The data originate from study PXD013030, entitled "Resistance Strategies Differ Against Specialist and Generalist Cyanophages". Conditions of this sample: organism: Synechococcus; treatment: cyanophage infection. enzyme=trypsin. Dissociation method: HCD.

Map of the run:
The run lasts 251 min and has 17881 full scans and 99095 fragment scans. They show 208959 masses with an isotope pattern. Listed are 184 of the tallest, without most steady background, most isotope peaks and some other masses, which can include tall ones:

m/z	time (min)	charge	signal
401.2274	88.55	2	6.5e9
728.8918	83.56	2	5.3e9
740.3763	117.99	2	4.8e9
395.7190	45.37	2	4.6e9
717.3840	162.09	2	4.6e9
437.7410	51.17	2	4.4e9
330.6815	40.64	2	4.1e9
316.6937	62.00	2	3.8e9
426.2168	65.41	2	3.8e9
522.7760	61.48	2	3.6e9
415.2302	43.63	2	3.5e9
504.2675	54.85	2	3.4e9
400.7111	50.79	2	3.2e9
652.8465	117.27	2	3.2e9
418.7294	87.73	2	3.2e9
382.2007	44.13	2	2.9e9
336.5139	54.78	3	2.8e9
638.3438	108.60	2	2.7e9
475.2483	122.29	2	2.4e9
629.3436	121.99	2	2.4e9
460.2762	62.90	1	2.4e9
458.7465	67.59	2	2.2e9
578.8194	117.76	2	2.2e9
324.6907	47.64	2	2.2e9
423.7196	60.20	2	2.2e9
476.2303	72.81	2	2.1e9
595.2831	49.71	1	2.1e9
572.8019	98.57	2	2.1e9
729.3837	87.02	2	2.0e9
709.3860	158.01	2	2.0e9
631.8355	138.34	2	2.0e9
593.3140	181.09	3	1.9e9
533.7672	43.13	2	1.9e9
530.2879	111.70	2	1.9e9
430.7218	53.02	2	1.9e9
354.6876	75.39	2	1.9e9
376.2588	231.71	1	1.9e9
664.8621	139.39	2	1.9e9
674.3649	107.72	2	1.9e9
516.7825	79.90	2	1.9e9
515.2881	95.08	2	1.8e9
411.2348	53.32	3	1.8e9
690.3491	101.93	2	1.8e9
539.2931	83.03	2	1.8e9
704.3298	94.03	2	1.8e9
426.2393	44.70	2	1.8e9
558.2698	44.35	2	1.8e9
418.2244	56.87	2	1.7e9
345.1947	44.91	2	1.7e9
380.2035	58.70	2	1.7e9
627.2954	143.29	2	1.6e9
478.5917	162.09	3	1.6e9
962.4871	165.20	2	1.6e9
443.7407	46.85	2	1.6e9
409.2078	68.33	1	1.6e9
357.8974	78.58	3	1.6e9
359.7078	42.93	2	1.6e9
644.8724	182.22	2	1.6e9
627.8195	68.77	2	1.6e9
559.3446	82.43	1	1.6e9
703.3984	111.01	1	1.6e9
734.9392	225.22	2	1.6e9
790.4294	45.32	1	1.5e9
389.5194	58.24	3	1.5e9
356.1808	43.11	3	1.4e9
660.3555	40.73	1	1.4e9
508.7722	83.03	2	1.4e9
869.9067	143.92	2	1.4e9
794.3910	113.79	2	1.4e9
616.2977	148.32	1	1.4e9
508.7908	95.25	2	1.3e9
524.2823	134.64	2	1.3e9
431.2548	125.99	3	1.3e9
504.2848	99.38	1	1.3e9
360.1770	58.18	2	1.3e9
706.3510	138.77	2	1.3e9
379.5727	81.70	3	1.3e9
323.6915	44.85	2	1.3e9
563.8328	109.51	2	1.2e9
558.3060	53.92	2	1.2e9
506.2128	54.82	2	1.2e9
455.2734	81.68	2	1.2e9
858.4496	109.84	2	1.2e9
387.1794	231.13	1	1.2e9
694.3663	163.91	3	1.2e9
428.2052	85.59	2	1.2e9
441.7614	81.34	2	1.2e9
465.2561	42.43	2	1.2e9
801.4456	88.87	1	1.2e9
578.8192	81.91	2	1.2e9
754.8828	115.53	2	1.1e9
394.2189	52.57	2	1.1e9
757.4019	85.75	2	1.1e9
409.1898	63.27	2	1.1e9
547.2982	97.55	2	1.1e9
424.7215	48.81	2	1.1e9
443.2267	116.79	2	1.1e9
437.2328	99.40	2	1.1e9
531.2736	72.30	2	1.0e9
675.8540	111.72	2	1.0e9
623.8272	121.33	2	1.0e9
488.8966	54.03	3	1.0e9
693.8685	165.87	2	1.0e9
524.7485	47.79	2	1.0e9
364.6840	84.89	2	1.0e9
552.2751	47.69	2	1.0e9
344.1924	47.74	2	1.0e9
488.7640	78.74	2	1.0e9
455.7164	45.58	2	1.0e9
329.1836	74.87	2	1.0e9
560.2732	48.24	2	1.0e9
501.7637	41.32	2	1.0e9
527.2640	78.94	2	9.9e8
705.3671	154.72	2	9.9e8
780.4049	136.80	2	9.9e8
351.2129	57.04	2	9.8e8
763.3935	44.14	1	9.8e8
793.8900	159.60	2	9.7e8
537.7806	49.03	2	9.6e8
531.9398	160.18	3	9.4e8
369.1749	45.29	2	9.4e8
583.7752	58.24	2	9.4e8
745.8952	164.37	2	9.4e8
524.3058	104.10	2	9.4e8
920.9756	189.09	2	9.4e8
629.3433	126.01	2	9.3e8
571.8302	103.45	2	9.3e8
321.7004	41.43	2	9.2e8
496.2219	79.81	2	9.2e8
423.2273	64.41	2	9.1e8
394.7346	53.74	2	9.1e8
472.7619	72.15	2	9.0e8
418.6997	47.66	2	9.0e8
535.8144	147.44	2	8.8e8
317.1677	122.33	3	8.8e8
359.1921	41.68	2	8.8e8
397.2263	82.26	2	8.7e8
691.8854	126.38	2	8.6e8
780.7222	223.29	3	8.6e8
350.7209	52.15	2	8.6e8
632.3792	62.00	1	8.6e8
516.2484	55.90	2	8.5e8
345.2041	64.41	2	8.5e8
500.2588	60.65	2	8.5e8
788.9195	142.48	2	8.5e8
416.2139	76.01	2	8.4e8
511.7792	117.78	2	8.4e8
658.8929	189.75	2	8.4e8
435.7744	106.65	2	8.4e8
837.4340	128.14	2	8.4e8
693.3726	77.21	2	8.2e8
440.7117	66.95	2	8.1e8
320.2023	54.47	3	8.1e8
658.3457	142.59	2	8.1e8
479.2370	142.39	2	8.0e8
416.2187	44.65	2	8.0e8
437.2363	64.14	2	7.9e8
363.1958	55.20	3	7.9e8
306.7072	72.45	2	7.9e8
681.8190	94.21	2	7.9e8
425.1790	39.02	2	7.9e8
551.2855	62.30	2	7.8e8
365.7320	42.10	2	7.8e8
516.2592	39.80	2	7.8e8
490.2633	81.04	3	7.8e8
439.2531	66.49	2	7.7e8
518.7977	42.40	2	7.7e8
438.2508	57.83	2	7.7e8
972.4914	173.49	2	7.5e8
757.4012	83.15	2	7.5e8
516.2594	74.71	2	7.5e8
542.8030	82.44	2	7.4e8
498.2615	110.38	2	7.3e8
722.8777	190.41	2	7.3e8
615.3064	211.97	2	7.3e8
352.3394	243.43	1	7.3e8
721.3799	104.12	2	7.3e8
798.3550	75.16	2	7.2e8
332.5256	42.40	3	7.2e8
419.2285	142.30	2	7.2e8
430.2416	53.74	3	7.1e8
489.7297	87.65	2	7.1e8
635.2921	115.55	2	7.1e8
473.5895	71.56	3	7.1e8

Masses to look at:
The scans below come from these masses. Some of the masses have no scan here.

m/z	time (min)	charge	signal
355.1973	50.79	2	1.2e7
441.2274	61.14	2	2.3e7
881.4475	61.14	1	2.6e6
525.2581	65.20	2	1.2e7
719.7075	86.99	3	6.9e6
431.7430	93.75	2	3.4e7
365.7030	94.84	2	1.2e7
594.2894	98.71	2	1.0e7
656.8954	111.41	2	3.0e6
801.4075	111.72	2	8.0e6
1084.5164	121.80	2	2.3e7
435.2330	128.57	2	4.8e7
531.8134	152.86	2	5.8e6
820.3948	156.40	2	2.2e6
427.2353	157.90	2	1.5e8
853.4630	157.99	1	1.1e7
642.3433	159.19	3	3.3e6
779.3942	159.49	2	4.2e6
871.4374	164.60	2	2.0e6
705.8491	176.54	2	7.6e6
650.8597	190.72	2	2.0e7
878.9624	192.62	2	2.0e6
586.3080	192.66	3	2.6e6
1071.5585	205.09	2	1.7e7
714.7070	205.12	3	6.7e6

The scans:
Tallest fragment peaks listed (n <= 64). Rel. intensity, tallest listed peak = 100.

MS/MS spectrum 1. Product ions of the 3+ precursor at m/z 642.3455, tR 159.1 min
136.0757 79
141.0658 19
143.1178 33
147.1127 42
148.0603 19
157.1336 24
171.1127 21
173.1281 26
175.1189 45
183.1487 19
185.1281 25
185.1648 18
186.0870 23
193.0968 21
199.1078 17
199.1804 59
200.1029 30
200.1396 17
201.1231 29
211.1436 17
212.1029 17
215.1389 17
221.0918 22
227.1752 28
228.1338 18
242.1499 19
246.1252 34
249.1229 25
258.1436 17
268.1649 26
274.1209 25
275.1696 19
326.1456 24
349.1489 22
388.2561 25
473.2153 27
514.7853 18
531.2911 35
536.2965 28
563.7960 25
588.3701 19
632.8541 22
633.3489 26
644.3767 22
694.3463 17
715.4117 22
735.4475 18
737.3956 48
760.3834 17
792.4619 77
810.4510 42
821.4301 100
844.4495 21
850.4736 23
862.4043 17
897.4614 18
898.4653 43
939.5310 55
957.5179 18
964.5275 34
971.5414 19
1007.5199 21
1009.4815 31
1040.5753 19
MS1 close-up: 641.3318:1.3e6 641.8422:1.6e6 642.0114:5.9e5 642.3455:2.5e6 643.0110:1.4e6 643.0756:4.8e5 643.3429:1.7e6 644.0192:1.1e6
Putative IDs: not identified

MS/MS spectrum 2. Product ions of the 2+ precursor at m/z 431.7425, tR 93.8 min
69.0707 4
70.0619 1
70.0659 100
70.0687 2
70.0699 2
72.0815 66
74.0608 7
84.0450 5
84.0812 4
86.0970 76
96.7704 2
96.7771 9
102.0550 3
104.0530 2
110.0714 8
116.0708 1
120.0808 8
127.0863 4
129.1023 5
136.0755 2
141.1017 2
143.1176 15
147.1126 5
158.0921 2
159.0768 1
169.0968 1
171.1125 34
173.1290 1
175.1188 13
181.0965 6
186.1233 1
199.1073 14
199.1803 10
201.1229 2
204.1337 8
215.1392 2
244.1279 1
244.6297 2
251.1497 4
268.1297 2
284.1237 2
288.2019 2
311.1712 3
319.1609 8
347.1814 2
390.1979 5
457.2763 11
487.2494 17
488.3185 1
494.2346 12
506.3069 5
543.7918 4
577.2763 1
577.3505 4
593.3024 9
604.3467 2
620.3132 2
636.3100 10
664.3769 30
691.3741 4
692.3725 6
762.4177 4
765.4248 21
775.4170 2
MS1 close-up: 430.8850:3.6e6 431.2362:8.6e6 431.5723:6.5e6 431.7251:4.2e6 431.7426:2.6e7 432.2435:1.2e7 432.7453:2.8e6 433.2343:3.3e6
Putative IDs: {"PTSAAFLR": "99%"}
Peak identities: [(175.12, "y1 +R"), (288.20, "y2 +L"), (506.31, "y4 +AF"), (577.35, "y5 +A"), (664.38, "y6 +S"), (765.42, "y7 +T"), (199.11, "b2 +PT"), (158.09, "y1-NH3"), (181.10, "b2-H2O"), (268.13, "b3-H2O"), (171.11, "a2"), (159.08, "internal SA"), (70.07, "P immonium"), (74.06, "T immonium"), (86.10, "L/I immonium"), (120.08, "F immonium")]

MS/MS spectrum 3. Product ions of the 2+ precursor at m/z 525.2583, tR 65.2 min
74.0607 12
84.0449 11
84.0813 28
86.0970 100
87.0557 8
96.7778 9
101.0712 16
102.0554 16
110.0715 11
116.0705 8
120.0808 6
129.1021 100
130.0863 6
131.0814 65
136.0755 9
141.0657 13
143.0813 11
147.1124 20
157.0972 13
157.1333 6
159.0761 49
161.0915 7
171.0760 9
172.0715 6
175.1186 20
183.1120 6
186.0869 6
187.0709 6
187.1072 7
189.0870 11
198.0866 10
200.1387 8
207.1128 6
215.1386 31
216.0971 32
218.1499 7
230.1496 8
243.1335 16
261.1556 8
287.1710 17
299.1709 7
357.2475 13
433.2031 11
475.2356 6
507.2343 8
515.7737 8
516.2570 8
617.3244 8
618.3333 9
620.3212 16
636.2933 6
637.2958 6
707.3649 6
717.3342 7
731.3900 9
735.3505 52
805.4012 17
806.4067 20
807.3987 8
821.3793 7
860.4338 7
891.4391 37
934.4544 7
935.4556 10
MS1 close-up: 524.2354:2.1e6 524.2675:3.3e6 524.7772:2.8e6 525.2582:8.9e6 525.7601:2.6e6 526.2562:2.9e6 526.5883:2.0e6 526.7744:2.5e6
Putative IDs: {"SAGVDSSDLAK": "99%"}
Peak identities: [(147.11, "y1 +K"), (218.15, "y2 +A"), (620.32, "y6"), (735.35, "y7 +D"), (891.44, "y9 +GV"), (159.08, "b2 +SA"), (216.10, "b3 +G"), (129.10, "y1-H2O"), (130.09, "y1-NH3"), (200.14, "y2-H2O"), (717.33, "y7-H2O"), (141.07, "b2-H2O"), (198.09, "b3-H2O"), (131.08, "a2"), (516.26, "p-H2O++"), (157.10, "internal GV"), (84.08, "K-NH3 immonium"), (86.10, "L/I immonium")]

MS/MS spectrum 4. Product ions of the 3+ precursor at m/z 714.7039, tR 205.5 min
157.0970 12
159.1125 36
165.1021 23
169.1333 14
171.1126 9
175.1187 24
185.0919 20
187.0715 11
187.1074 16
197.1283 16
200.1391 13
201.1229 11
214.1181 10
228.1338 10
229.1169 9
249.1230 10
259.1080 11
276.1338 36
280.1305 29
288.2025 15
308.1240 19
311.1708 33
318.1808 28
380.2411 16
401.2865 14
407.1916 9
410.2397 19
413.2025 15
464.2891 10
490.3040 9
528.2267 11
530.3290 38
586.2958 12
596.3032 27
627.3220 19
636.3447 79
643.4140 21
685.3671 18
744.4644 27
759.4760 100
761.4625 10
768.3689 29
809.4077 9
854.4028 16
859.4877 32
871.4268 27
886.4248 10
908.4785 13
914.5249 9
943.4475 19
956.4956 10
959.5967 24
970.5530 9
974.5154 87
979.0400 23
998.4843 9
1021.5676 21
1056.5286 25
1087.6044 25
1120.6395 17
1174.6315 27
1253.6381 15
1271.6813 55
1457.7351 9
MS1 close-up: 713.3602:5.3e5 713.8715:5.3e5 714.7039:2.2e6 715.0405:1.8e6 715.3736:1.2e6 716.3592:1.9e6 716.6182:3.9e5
Putative IDs: {"FQPVNVGEPSIDDTIEILR": "99%"}
Peak identities: [(175.12, "y1 +R"), (288.20, "y2 +L"), (401.29, "y3 +I"), (530.33, "y4 +E"), (643.41, "y5 +I"), (744.46, "y6 +T"), (859.49, "y7 +D"), (974.52, "y8 +D"), (1087.60, "y9 +I"), (1174.63, "y10 +S"), (1271.68, "y11 +P"), (636.34, "y11++"), (1457.74, "y13 +GE"), (276.13, "b2 +FQ"), (586.30, "b5 +PVN"), (685.37, "b6 +V"), (871.43, "b8 +GE"), (956.50, "y8-H2O"), (259.11, "b2-NH3"), (854.40, "b8-NH3"), (157.10, "internal VG"), (169.13, "internal PV-CO"), (185.09, "internal PS"), (187.07, "internal GE"), (197.13, "internal PV"), (201.12, "internal SI"), (214.12, "internal VN"), (229.12, "internal ID"), (311.17, "internal PVN"), (410.24, "internal PVNV"), (413.20, "internal PSID"), (528.23, "internal PSIDD"), (596.30, "internal PVNVGE")]

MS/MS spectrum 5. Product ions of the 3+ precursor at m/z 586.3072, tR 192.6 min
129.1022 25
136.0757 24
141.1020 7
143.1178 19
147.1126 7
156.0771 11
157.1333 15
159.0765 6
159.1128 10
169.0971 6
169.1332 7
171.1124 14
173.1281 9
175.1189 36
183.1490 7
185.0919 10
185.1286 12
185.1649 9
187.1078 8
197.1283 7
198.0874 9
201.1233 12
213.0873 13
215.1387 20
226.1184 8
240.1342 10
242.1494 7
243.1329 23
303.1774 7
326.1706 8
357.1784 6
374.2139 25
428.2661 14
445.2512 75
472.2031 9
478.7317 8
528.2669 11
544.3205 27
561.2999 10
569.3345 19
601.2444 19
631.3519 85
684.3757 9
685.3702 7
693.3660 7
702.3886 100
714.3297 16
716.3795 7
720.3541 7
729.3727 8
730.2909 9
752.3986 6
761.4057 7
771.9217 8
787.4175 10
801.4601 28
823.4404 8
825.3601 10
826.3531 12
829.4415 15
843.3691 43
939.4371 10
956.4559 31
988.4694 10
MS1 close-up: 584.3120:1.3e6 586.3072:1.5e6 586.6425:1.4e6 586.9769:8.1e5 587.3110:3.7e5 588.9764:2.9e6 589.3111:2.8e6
Putative IDs: {"IENDELELVASVAAQR": "99%"}
Peak identities: [(175.12, "y1 +R"), (303.18, "y2 +Q"), (374.21, "y3 +A"), (445.25, "y4 +A"), (544.32, "y5 +V"), (631.35, "y6 +S"), (702.39, "y7 +A"), (801.46, "y8 +V"), (243.13, "b2 +IE"), (357.18, "b3 +N"), (472.20, "b4 +D"), (601.24, "b5 +E"), (714.33, "b6 +L"), (843.37, "b7 +E"), (956.46, "b8 +L"), (684.38, "y7-H2O"), (825.36, "b7-H2O"), (826.35, "b7-NH3"), (939.44, "b8-NH3"), (215.14, "a2"), (143.12, "internal VA-CO"), (159.08, "internal AS"), (159.11, "internal SV-CO"), (169.10, "internal SV-H2O"), (171.11, "internal VA"), (187.11, "internal SV"), (242.15, "internal VAA")]

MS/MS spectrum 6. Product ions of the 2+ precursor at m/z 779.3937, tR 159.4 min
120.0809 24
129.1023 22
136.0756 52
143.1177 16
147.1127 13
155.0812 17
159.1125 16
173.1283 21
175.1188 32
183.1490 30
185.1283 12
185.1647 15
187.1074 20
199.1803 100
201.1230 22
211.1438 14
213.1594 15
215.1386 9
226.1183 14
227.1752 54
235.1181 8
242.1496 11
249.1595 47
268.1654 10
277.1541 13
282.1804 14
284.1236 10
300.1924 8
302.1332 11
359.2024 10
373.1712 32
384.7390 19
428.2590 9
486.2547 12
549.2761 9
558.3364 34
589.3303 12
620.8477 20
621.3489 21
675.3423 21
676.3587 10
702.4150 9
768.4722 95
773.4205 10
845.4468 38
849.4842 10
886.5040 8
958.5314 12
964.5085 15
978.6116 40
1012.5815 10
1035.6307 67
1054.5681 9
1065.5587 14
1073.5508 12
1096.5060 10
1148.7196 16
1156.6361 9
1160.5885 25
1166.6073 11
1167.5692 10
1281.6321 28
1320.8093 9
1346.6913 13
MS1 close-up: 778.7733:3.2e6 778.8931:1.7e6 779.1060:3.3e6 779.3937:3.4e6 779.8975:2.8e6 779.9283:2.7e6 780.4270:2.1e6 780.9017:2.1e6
Putative IDs: {"IYDTTDFINQSIK": "99%"}
Peak identities: [(147.11, "y1 +K"), (589.33, "y5"), (702.42, "y6 +I"), (849.48, "y7 +F"), (964.51, "y8 +D"), (1065.56, "y9 +T"), (1166.61, "y10 +T"), (1281.63, "y11 +D"), (277.15, "b2 +IY"), (129.10, "y1-H2O"), (249.16, "a2"), (120.08, "F immonium"), (136.08, "Y immonium")]
Probable co-eluting peptide: VLSVSDIGITAAEQR (2+), giving y1 175.12, b2 213.16, b3 300.19, y6 675.34, y8 845.45, y9 958.53, y11 1160.59, y13 1346.69

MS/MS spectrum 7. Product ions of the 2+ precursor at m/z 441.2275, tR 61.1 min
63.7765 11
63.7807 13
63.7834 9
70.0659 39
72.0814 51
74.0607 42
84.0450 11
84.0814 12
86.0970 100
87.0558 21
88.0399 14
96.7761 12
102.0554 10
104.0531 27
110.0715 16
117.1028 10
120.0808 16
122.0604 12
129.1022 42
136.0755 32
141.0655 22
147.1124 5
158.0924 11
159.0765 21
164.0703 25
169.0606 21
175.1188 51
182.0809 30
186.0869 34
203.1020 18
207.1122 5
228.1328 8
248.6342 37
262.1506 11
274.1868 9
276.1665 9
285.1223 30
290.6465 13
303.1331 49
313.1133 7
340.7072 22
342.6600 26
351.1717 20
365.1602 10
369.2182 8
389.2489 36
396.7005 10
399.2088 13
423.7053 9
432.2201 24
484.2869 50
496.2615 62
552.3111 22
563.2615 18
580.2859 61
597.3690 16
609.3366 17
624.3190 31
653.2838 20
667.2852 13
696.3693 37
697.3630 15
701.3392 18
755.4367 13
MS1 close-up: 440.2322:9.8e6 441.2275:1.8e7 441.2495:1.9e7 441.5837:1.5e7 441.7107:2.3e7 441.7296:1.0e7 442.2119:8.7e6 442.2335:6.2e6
Putative IDs: {"ANSGYLTR": "99%"}
Peak identities: [(175.12, "y1 +R"), (276.17, "y2 +T"), (389.25, "y3 +L"), (552.31, "y4 +Y"), (609.34, "y5 +G"), (696.37, "y6 +S"), (186.09, "b2 +AN"), (396.70, "y7-H2O++"), (169.06, "b2-NH3"), (313.11, "b4-NH3"), (158.09, "a2"), (432.22, "p-H2O++"), (74.06, "T immonium"), (86.10, "L/I immonium"), (87.06, "N immonium"), (136.08, "Y immonium")]

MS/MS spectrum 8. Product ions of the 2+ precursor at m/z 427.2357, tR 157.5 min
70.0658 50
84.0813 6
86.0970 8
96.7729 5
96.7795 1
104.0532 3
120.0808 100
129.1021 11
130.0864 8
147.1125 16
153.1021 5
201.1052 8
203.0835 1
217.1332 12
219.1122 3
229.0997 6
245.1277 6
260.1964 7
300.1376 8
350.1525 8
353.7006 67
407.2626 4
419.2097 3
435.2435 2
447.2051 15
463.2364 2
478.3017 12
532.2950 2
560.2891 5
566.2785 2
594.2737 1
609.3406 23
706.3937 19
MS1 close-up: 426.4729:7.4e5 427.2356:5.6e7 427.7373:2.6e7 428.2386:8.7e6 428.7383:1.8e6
Putative IDs: {"FPMAFIK": "99%"}
Peak identities: [(147.11, "y1 +K"), (260.20, "y2 +I"), (407.26, "y3 +F"), (478.30, "y4 +A"), (609.34, "y5 +M"), (706.39, "y6 +P"), (353.70, "y6++"), (245.13, "b2 +FP"), (447.21, "b4 +MA"), (594.27, "b5 +F"), (129.10, "y1-H2O"), (130.09, "y1-NH3"), (217.13, "a2"), (419.21, "a4"), (566.28, "a5"), (201.11, "internal PM-CO"), (203.08, "internal MA"), (219.11, "internal AF"), (229.10, "internal PM"), (300.14, "internal PMA"), (350.15, "internal MAF"), (463.24, "internal MAFI"), (560.29, "internal PMAFI"), (70.07, "P immonium"), (84.08, "K-NH3 immonium"), (86.10, "L/I immonium"), (104.05, "M immonium"), (120.08, "F immonium")]

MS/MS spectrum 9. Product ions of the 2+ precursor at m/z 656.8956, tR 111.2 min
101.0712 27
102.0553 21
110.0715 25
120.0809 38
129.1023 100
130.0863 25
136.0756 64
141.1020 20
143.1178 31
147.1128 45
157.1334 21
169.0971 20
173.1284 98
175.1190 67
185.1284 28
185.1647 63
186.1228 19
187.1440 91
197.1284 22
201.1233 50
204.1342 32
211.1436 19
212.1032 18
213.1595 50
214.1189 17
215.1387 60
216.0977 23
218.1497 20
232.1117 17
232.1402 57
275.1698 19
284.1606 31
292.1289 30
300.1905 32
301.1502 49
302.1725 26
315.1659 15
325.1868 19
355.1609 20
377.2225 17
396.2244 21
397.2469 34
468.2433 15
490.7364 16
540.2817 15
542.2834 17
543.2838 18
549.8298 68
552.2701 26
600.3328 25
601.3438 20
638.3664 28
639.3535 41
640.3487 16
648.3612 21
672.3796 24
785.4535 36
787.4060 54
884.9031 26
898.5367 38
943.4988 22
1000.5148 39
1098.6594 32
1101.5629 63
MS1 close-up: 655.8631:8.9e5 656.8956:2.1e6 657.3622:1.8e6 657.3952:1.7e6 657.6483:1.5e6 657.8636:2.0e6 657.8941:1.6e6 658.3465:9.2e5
Putative IDs: {"TLSIIK(cam)PDAVAK": "75%"}
Peak identities: [(147.11, "y1 +K"), (218.15, "y2 +A"), (600.33, "y6"), (785.45, "y7 +K(cam)"), (898.54, "y8 +I"), (1098.66, "y10 +SI"), (549.83, "y10++"), (215.14, "b2 +TL"), (302.17, "b3 +S"), (129.10, "y1-H2O"), (130.09, "y1-NH3"), (201.12, "y2-NH3"), (300.19, "y3-NH3"), (197.13, "b2-H2O"), (284.16, "b3-H2O"), (397.25, "b4-H2O"), (187.14, "a2")]

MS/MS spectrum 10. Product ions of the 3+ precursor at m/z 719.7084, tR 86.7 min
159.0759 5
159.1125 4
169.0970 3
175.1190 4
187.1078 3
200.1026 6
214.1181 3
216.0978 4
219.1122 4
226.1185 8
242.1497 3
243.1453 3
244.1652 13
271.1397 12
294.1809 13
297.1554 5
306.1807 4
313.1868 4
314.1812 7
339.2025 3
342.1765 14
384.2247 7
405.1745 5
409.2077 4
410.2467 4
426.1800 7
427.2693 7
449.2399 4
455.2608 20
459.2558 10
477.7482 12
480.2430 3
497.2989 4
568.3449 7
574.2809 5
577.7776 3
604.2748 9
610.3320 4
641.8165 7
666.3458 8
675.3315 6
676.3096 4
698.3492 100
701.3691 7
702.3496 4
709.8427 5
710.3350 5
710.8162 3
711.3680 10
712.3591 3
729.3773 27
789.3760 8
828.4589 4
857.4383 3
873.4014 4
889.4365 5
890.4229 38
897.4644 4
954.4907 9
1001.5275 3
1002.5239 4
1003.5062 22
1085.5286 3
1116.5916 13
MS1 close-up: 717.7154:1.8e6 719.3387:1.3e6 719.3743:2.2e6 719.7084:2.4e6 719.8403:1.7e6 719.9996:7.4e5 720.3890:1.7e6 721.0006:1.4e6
Putative IDs: no reliable match

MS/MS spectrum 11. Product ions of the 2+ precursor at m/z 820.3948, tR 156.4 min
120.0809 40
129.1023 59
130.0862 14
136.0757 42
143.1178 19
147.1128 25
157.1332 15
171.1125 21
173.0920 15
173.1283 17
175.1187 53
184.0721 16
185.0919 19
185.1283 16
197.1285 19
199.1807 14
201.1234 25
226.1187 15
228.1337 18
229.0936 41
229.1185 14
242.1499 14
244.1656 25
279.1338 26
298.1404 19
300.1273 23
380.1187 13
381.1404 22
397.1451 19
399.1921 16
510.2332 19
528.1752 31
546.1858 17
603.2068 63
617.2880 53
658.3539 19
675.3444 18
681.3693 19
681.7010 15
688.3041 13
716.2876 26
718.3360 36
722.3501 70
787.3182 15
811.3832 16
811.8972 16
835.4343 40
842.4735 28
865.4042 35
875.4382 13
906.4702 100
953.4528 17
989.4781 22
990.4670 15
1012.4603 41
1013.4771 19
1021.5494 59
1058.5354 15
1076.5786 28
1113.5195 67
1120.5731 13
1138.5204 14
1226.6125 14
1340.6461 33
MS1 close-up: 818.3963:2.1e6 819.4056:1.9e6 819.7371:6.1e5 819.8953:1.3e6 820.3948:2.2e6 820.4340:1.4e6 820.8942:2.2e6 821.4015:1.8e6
Putative IDs: {"(cam)-GNAGGLTFFTPSEER": "30%"}
Peak identities: [(175.12, "y1 +R"), (617.29, "y5"), (718.34, "y6 +T"), (865.40, "y7 +F"), (1113.52, "y9 +TF"), (1226.61, "y10 +L"), (1340.65, "y12 +GG"), (229.09, "b2 +(cam)-GN"), (300.13, "b3 +A"), (397.15, "b5-NH3"), (510.23, "b6-NH3"), (811.38, "p-H2O++"), (228.13, "internal GGL"), (120.08, "F immonium")]

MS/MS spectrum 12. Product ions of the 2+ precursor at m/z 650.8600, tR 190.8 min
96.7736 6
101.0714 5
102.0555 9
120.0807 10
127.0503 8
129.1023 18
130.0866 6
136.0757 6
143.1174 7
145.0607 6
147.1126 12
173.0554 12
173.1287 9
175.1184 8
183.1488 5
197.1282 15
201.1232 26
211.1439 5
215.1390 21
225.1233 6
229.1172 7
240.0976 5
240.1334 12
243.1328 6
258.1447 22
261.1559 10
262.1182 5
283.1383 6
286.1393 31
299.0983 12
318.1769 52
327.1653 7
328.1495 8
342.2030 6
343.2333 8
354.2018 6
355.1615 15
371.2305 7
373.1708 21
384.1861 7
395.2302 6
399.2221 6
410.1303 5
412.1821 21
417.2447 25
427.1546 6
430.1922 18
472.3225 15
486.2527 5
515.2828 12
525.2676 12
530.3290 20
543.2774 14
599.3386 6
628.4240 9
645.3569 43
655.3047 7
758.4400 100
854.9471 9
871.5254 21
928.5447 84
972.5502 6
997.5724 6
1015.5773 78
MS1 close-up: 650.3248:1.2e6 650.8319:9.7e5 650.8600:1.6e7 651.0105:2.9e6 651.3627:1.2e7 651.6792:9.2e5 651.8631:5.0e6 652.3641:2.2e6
Putative IDs: {"GDLSGIIDLVGNK": "99%"}
Peak identities: [(147.11, "y1 +K"), (261.16, "y2 +N"), (318.18, "y3 +G"), (417.24, "y4 +V"), (530.33, "y5 +L"), (645.36, "y6 +D"), (758.44, "y7 +I"), (871.53, "y8 +I"), (928.54, "y9 +G"), (1015.58, "y10 +S"), (173.06, "b2 +GD"), (286.14, "b3 +L"), (373.17, "b4 +S"), (430.19, "b5 +G"), (543.28, "b6 +I"), (129.10, "y1-H2O"), (130.09, "y1-NH3"), (997.57, "y10-H2O"), (355.16, "b4-H2O"), (412.18, "b5-H2O"), (525.27, "b6-H2O"), (145.06, "a2"), (258.14, "a3"), (515.28, "a6"), (173.13, "internal LS-CO"), (201.12, "internal LS"), (229.12, "internal DL"), (342.20, "internal IID"), (371.23, "internal LSGI"), (399.22, "internal GIID")]

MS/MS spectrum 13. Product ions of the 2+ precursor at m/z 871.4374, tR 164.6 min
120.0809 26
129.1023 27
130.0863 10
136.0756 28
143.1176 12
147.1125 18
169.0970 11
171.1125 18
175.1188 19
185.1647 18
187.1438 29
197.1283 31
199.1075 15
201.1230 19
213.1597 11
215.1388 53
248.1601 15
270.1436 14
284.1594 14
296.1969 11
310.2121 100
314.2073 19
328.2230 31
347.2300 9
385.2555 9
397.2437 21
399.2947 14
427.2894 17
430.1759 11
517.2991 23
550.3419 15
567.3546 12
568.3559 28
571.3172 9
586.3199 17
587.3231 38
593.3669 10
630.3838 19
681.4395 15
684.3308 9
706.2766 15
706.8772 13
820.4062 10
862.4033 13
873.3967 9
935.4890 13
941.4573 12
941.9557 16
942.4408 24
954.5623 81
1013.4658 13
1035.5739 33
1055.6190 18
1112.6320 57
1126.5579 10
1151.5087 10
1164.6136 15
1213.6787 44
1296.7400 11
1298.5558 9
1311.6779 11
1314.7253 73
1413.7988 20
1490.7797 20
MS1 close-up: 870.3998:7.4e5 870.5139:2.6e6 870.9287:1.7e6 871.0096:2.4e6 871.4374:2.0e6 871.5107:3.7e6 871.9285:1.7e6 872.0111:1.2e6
Putative IDs: {"TPAC(cam)FEPTIDYVVTK isolated at M+1": "90%"}
Peak identities: [(147.11, "y1 +K"), (248.16, "y2 +T"), (347.23, "y3 +V"), (1035.57, "y9"), (1164.61, "y10 +E"), (1311.68, "y11 +F"), (820.41, "y14++ +PAC(cam)"), (199.11, "b2 +TP"), (270.14, "b3 +A"), (430.18, "b4 +C(cam)"), (706.28, "b6 +FE"), (129.10, "y1-H2O"), (130.09, "y1-NH3"), (171.11, "a2"), (862.40, "p-NH3++"), (120.08, "F immonium"), (136.08, "Y immonium")]

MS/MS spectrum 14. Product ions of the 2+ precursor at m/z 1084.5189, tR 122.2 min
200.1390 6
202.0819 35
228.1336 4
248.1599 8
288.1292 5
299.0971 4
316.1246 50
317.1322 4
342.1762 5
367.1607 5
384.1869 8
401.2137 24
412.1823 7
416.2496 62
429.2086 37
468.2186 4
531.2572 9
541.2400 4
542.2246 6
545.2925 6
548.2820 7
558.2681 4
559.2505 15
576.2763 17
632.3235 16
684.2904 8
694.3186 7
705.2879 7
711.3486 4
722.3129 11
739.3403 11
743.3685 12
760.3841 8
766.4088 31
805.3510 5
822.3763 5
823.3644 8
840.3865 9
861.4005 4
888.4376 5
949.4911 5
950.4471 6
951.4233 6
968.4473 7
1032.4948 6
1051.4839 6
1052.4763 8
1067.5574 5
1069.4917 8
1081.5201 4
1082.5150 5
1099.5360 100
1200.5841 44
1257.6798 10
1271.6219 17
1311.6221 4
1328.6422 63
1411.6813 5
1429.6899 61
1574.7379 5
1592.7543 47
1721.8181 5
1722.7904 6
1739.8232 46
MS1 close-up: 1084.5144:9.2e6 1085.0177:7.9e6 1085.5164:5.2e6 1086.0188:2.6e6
Putative IDs: {"SNNIFYTGATPNQQSEPATK": "99%"}
Peak identities: [(248.16, "y2 +TK"), (416.25, "y4 +PA"), (545.29, "y5 +E"), (632.32, "y6 +S"), (760.38, "y7 +Q"), (888.44, "y8 +Q"), (1099.54, "y10 +PN"), (1200.58, "y11 +T"), (1271.62, "y12 +A"), (1328.64, "y13 +G"), (1429.69, "y14 +T"), (1592.75, "y15 +Y"), (1739.82, "y16 +F"), (202.08, "b2 +SN"), (316.12, "b3 +N"), (429.21, "b4 +I"), (576.28, "b5 +F"), (739.34, "b6 +Y"), (840.39, "b7 +T"), (968.45, "b9 +GA"), (1069.49, "b10 +T"), (1081.52, "y10-H2O"), (1082.52, "y10-NH3"), (1311.62, "y13-NH3"), (1411.68, "y14-H2O"), (1574.74, "y15-H2O"), (1721.82, "y16-H2O"), (1722.79, "y16-NH3"), (861.40, "y16-H2O++"), (1032.49, "y19-NH3++"), (299.10, "b3-NH3"), (412.18, "b4-NH3"), (558.27, "b5-H2O"), (559.25, "b5-NH3"), (722.31, "b6-NH3"), (822.38, "b7-H2O"), (823.36, "b7-NH3"), (951.42, "b9-NH3"), (1051.48, "b10-H2O"), (1052.48, "b10-NH3"), (288.13, "a3"), (401.21, "a4"), (548.28, "a5"), (711.35, "a6"), (200.14, "internal NI-CO"), (228.13, "internal NI"), (342.18, "internal NNI"), (384.19, "internal ATPN"), (468.22, "internal PNQQ"), (684.29, "internal PNQQSE")]

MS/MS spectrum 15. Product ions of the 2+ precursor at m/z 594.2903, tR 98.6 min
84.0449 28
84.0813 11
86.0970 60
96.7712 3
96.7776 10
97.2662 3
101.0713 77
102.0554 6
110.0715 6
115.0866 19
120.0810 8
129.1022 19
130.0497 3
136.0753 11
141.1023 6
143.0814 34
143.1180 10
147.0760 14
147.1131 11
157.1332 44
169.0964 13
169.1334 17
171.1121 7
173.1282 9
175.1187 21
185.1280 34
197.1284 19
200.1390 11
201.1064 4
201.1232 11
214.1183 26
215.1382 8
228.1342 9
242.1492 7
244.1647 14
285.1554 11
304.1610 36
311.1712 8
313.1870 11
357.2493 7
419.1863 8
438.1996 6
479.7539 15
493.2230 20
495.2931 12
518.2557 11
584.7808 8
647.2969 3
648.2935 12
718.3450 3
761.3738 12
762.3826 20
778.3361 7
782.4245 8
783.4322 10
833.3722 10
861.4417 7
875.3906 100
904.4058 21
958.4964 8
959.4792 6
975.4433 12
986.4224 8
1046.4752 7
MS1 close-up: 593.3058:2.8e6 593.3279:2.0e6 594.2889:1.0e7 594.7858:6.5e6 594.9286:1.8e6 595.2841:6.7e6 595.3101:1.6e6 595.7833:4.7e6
Putative IDs: {"ALQPMEVDER": "99%"}
Peak identities: [(175.12, "y1 +R"), (304.16, "y2 +E"), (419.19, "y3 +D"), (518.26, "y4 +V"), (647.30, "y5 +E"), (778.34, "y6 +M"), (875.39, "y7 +P"), (438.20, "y7++"), (185.13, "b2 +AL"), (313.19, "b3 +Q"), (986.42, "y8-NH3"), (493.22, "y8-H2O++"), (157.13, "a2"), (84.04, "E-H2O immonium"), (86.10, "L/I immonium"), (101.07, "Q immonium"), (102.06, "E immonium")]
Probable co-eluting peptide: AAAAADDMDLPK (2+), giving b2 143.08, y1 147.11, b3 214.12, y2 244.16, b4 285.16, y3 357.25, y6 718.35, y7 833.37, y8 904.41, y9 975.44, y10 1046.48

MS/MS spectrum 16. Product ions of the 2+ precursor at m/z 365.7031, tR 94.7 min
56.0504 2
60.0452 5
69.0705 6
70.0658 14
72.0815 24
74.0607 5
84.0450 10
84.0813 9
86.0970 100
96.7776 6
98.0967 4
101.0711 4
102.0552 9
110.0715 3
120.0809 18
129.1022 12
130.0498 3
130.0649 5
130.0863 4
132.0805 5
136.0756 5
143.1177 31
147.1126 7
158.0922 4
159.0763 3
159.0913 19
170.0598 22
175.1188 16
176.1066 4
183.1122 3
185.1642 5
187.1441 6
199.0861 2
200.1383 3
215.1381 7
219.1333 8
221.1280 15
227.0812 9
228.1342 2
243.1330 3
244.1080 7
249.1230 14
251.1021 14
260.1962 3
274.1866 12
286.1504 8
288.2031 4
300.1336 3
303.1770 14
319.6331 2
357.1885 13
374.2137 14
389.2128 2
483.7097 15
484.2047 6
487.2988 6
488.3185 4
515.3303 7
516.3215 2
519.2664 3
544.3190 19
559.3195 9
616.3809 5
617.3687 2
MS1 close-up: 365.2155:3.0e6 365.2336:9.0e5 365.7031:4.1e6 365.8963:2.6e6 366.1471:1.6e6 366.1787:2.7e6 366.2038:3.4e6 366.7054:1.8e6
Putative IDs: {"WGIAGAR": "98%"}
Peak identities: [(175.12, "y1 +R"), (303.18, "y3 +GA"), (374.21, "y4 +A"), (487.30, "y5 +I"), (544.32, "y6 +G"), (244.11, "b2 +WG"), (357.19, "b3 +I"), (158.09, "y1-NH3"), (286.15, "y3-NH3"), (86.10, "L/I immonium"), (159.09, "W immonium")]

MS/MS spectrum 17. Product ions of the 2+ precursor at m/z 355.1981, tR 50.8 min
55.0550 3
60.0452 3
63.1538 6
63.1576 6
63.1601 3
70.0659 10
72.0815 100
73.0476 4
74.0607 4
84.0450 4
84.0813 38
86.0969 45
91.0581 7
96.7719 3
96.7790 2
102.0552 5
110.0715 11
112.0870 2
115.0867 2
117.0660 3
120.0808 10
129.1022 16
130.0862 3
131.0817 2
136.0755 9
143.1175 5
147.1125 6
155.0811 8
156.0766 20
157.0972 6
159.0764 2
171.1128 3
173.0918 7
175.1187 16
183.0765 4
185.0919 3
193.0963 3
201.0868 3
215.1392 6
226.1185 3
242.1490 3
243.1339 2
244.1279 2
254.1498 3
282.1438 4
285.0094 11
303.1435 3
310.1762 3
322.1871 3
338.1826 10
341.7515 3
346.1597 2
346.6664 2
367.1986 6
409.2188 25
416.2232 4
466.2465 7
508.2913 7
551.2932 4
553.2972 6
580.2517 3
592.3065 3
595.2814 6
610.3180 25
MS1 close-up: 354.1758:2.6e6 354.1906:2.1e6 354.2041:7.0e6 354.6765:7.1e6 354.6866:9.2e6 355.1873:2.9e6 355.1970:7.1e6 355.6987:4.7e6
Putative IDs: {"VGSVGYK": "90%"}
Peak identities: [(147.11, "y1 +K"), (310.18, "y2 +Y"), (367.20, "y3 +G"), (553.30, "y5 +SV"), (610.32, "y6 +G"), (157.10, "b2 +VG"), (244.13, "b3 +S"), (130.09, "y1-NH3"), (592.31, "y6-H2O"), (226.12, "b3-H2O"), (129.10, "a2"), (60.05, "S immonium"), (72.08, "V immonium"), (84.08, "K-NH3 immonium"), (136.08, "Y immonium")]

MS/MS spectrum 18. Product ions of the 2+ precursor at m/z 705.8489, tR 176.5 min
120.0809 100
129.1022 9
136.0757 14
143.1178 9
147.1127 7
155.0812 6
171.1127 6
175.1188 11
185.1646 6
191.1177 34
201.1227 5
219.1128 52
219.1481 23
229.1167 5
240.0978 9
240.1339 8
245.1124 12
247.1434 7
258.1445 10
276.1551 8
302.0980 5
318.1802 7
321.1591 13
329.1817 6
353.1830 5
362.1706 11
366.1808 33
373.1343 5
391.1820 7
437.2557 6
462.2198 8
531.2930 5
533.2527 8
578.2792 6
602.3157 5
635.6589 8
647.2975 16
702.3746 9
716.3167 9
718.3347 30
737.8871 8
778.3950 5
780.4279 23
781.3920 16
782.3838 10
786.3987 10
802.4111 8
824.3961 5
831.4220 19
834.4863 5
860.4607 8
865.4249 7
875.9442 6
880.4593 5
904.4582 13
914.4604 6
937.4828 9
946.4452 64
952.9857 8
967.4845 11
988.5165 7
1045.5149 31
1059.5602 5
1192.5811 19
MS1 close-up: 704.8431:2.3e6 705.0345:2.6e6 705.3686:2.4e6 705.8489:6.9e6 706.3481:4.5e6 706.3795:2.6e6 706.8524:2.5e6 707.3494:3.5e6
Putative IDs: {"FAFVDLANAADEK": "99%"}
Peak identities: [(147.11, "y1 +K"), (276.16, "y2 +E"), (391.18, "y3 +D"), (462.22, "y4 +A"), (533.25, "y5 +A"), (647.30, "y6 +N"), (718.33, "y7 +A"), (831.42, "y8 +L"), (946.45, "y9 +D"), (1045.51, "y10 +V"), (1192.58, "y11 +F"), (219.11, "b2 +FA"), (366.18, "b3 +F"), (129.10, "y1-H2O"), (258.14, "y2-H2O"), (191.12, "a2"), (201.12, "internal DL-CO"), (219.15, "internal FV-CO"), (229.12, "internal DL"), (247.14, "internal FV"), (318.18, "internal AFV"), (362.17, "internal FVD"), (120.08, "F immonium")]

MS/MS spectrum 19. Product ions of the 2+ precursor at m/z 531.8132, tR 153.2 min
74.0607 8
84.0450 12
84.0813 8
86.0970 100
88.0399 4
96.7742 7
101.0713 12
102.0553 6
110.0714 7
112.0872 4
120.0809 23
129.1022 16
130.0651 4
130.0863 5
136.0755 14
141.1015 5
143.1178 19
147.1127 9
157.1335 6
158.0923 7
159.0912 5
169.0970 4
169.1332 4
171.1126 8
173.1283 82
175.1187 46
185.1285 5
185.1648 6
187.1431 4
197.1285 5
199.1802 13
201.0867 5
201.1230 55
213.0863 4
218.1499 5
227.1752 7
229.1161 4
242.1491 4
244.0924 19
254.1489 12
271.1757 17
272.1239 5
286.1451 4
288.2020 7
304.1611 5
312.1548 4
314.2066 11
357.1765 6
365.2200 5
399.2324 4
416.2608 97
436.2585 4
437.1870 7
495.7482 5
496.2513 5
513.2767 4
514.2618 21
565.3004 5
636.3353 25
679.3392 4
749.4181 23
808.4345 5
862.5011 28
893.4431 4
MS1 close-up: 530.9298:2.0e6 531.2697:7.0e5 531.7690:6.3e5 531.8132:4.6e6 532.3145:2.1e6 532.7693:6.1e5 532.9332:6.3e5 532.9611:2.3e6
Putative IDs: {"SILIFDQVK": "95%"}
Peak identities: [(147.11, "y1 +K"), (636.34, "y5"), (749.42, "y6 +I"), (862.50, "y7 +L"), (201.12, "b2 +SI"), (314.21, "b3 +L"), (129.10, "y1-H2O"), (130.09, "y1-NH3"), (173.13, "a2"), (199.18, "internal IL-CO"), (227.18, "internal IL"), (244.09, "internal DQ"), (84.05, "Q-NH3 immonium"), (84.08, "K-NH3 immonium"), (86.10, "L/I immonium"), (88.04, "D immonium"), (101.07, "Q immonium"), (120.08, "F immonium")]

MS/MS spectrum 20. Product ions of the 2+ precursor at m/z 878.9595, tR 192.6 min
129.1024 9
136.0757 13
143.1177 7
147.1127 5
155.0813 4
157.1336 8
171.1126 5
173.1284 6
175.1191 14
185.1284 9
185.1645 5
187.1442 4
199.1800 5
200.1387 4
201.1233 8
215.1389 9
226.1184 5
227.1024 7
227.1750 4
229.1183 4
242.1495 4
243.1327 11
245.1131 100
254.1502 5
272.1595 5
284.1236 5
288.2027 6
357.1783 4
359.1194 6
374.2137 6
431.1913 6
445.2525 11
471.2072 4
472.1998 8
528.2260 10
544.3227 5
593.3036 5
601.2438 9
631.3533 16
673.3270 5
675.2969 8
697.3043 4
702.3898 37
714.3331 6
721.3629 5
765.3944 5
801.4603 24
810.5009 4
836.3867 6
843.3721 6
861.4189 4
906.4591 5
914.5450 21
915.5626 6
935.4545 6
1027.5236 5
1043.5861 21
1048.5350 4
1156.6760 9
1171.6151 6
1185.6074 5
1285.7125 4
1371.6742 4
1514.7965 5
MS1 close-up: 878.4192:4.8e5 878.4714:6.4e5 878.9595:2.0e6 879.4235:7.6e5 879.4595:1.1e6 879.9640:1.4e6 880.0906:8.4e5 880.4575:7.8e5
Same neutral mass as scan 5, at another charge and at about the same time. Recurring here: scan 5's b7, y1, y3, y4, y5, y6, y7 and y8.
Putative IDs: {"IENDELELVASVAAQR": "99%"}
Peak identities: [(175.12, "y1 +R"), (374.21, "y3 +AQ"), (445.25, "y4 +A"), (544.32, "y5 +V"), (631.35, "y6 +S"), (702.39, "y7 +A"), (801.46, "y8 +V"), (914.55, "y9 +L"), (1043.59, "y10 +E"), (1156.68, "y11 +L"), (1285.71, "y12 +E"), (1514.80, "y14 +ND"), (243.13, "b2 +IE"), (357.18, "b3 +N"), (472.20, "b4 +D"), (601.24, "b5 +E"), (714.33, "b6 +L"), (843.37, "b7 +E"), (697.30, "b6-NH3"), (215.14, "a2"), (242.15, "internal VAA"), (359.12, "internal END")]

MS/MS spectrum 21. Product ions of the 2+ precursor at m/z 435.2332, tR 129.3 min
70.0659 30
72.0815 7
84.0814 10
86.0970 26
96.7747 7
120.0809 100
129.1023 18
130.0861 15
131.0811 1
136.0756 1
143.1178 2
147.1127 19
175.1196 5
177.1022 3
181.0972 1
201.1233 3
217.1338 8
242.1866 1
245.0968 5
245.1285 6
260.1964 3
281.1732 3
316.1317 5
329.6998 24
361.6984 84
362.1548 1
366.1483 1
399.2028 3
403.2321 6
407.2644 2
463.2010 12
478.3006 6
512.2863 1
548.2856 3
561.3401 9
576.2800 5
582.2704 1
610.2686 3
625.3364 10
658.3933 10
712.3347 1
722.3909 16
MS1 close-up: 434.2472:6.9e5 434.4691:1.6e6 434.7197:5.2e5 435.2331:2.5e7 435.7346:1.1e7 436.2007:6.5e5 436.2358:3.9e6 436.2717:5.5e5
Compared with scan 8, this peptide measures about 16.00 Da heavier. Shared peaks include scan 8's b2, y1, y2, y3 and y4. Shifted by that mass, divided by the ion's charge: that scan's b4 to 463.20, b5 to 610.27, y5 to 625.34, y6 to 722.39, y6++ to 361.70.
Putative IDs: {"FPM(ox)AFIK": "99%"}
Peak identities: [(147.11, "y1 +K"), (260.20, "y2 +I"), (407.26, "y3 +F"), (478.30, "y4 +A"), (625.34, "y5 +M(ox)"), (722.39, "y6 +P"), (361.70, "y6++"), (245.13, "b2 +FP"), (463.20, "b4 +M(ox)A"), (610.27, "b5 +F"), (129.10, "y1-H2O"), (130.09, "y1-NH3"), (242.19, "y2-H2O"), (561.34, "y5-CH4SO"), (658.39, "y6-CH4SO"), (329.70, "y6-CH4SO++"), (399.20, "b4-CH4SO"), (217.13, "a2"), (582.27, "a5"), (403.23, "p-CH4SO++"), (245.10, "internal PM(ox)"), (316.13, "internal PM(ox)A"), (366.15, "internal M(ox)AF"), (576.28, "internal PM(ox)AFI"), (70.07, "P immonium"), (84.08, "K-NH3 immonium"), (86.10, "L/I immonium"), (120.08, "F immonium")]

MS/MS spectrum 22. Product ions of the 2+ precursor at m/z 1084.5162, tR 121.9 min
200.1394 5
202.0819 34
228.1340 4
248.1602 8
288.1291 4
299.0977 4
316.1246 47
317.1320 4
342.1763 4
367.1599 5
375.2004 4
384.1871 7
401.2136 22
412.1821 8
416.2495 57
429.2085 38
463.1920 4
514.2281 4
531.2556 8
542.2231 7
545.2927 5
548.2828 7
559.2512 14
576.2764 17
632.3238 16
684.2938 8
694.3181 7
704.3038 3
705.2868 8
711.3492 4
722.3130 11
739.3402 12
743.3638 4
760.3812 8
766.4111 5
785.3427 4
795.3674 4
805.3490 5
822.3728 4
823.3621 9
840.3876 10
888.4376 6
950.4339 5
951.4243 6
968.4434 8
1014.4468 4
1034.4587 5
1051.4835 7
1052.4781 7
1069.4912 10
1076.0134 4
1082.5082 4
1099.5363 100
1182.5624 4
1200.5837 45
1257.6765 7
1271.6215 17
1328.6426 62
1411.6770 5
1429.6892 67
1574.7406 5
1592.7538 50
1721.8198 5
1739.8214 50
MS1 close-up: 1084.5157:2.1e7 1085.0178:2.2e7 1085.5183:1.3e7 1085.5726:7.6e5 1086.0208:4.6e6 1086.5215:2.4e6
The same precursor as scan 14 and at about the same time. Shared peaks include that scan's y8, y10, y11, y12, y13, y14, y15 and y16.
Putative IDs: {"SNNIFYTGATPNQQSEPATK": "99%"}
Peak identities: [(248.16, "y2 +TK"), (416.25, "y4 +PA"), (545.29, "y5 +E"), (632.32, "y6 +S"), (760.38, "y7 +Q"), (888.44, "y8 +Q"), (1099.54, "y10 +PN"), (1200.58, "y11 +T"), (1271.62, "y12 +A"), (1328.64, "y13 +G"), (1429.69, "y14 +T"), (1592.75, "y15 +Y"), (1739.82, "y16 +F"), (202.08, "b2 +SN"), (316.12, "b3 +N"), (429.21, "b4 +I"), (576.28, "b5 +F"), (739.34, "b6 +Y"), (840.39, "b7 +T"), (968.44, "b9 +GA"), (1069.49, "b10 +T"), (1082.51, "y10-NH3"), (1182.56, "y11-H2O"), (1411.68, "y14-H2O"), (1574.74, "y15-H2O"), (1721.82, "y16-H2O"), (299.10, "b3-NH3"), (412.18, "b4-NH3"), (559.25, "b5-NH3"), (722.31, "b6-NH3"), (822.37, "b7-H2O"), (823.36, "b7-NH3"), (950.43, "b9-H2O"), (951.42, "b9-NH3"), (1051.48, "b10-H2O"), (288.13, "a3"), (401.21, "a4"), (548.28, "a5"), (711.35, "a6"), (200.14, "internal NI-CO"), (228.13, "internal NI"), (342.18, "internal NNI"), (375.20, "internal NIF"), (384.19, "internal ATPN"), (684.29, "internal PNQQSE"), (1052.48, "b10-H2O isotope")]

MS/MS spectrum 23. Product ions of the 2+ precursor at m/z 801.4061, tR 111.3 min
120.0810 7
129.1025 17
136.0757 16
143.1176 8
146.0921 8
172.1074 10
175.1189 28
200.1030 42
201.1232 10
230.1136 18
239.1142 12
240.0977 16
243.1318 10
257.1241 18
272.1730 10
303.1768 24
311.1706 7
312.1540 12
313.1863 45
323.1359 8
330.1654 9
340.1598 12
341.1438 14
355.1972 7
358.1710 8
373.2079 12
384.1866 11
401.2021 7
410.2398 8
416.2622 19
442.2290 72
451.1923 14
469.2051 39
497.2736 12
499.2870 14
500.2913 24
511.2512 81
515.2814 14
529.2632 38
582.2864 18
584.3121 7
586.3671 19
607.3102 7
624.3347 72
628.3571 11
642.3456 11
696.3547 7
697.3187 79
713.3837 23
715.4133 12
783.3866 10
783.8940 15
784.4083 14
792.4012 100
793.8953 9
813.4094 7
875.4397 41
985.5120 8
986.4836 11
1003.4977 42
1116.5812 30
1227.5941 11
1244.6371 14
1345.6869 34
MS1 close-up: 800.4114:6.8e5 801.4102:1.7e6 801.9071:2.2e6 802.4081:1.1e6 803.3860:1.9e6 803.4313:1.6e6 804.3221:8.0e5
Putative IDs: {"QQTQLQC(cam)EGLIQR": "99%"}
Peak identities: [(175.12, "y1 +R"), (303.18, "y2 +Q"), (416.26, "y3 +I"), (586.37, "y5 +GL"), (715.41, "y6 +E"), (875.44, "y7 +C(cam)"), (1003.50, "y8 +Q"), (1116.58, "y9 +L"), (1244.64, "y10 +Q"), (1345.69, "y11 +T"), (257.12, "b2 +QQ"), (358.17, "b3 +T"), (239.11, "b2-H2O"), (240.10, "b2-NH3"), (340.16, "b3-H2O"), (341.14, "b3-NH3"), (469.21, "b4-NH3"), (582.29, "b5-NH3"), (792.40, "p-H2O++")]

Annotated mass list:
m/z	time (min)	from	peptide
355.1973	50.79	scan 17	VGSVGYK
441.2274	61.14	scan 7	ANSGYLTR
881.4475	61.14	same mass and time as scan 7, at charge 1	ANSGYLTR
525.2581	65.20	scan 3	SAGVDSSDLAK
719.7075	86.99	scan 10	unlabelled
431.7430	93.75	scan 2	PTSAAFLR
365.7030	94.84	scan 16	WGIAGAR
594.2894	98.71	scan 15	ALQPMEVDER
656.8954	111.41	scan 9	TLSIIK(cam)PDAVAK (uncertain)
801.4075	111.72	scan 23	QQTQLQC(cam)EGLIQR
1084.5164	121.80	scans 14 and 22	SNNIFYTGATPNQQSEPATK
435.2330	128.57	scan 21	FPM(ox)AFIK
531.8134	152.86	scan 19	SILIFDQVK
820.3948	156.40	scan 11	(cam)-GNAGGLTFFTPSEER (only a guess)
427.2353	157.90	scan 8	FPMAFIK
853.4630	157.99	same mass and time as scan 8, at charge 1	FPMAFIK
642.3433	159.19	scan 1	unlabelled
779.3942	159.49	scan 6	IYDTTDFINQSIK
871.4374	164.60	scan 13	TPAC(cam)FEPTIDYVVTK isolated at M+1
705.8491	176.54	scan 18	FAFVDLANAADEK
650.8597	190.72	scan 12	GDLSGIIDLVGNK
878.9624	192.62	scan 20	IENDELELVASVAAQR
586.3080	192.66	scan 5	IENDELELVASVAAQR
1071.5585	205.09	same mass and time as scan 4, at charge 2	FQPVNVGEPSIDDTIEILR
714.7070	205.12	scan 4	FQPVNVGEPSIDDTIEILR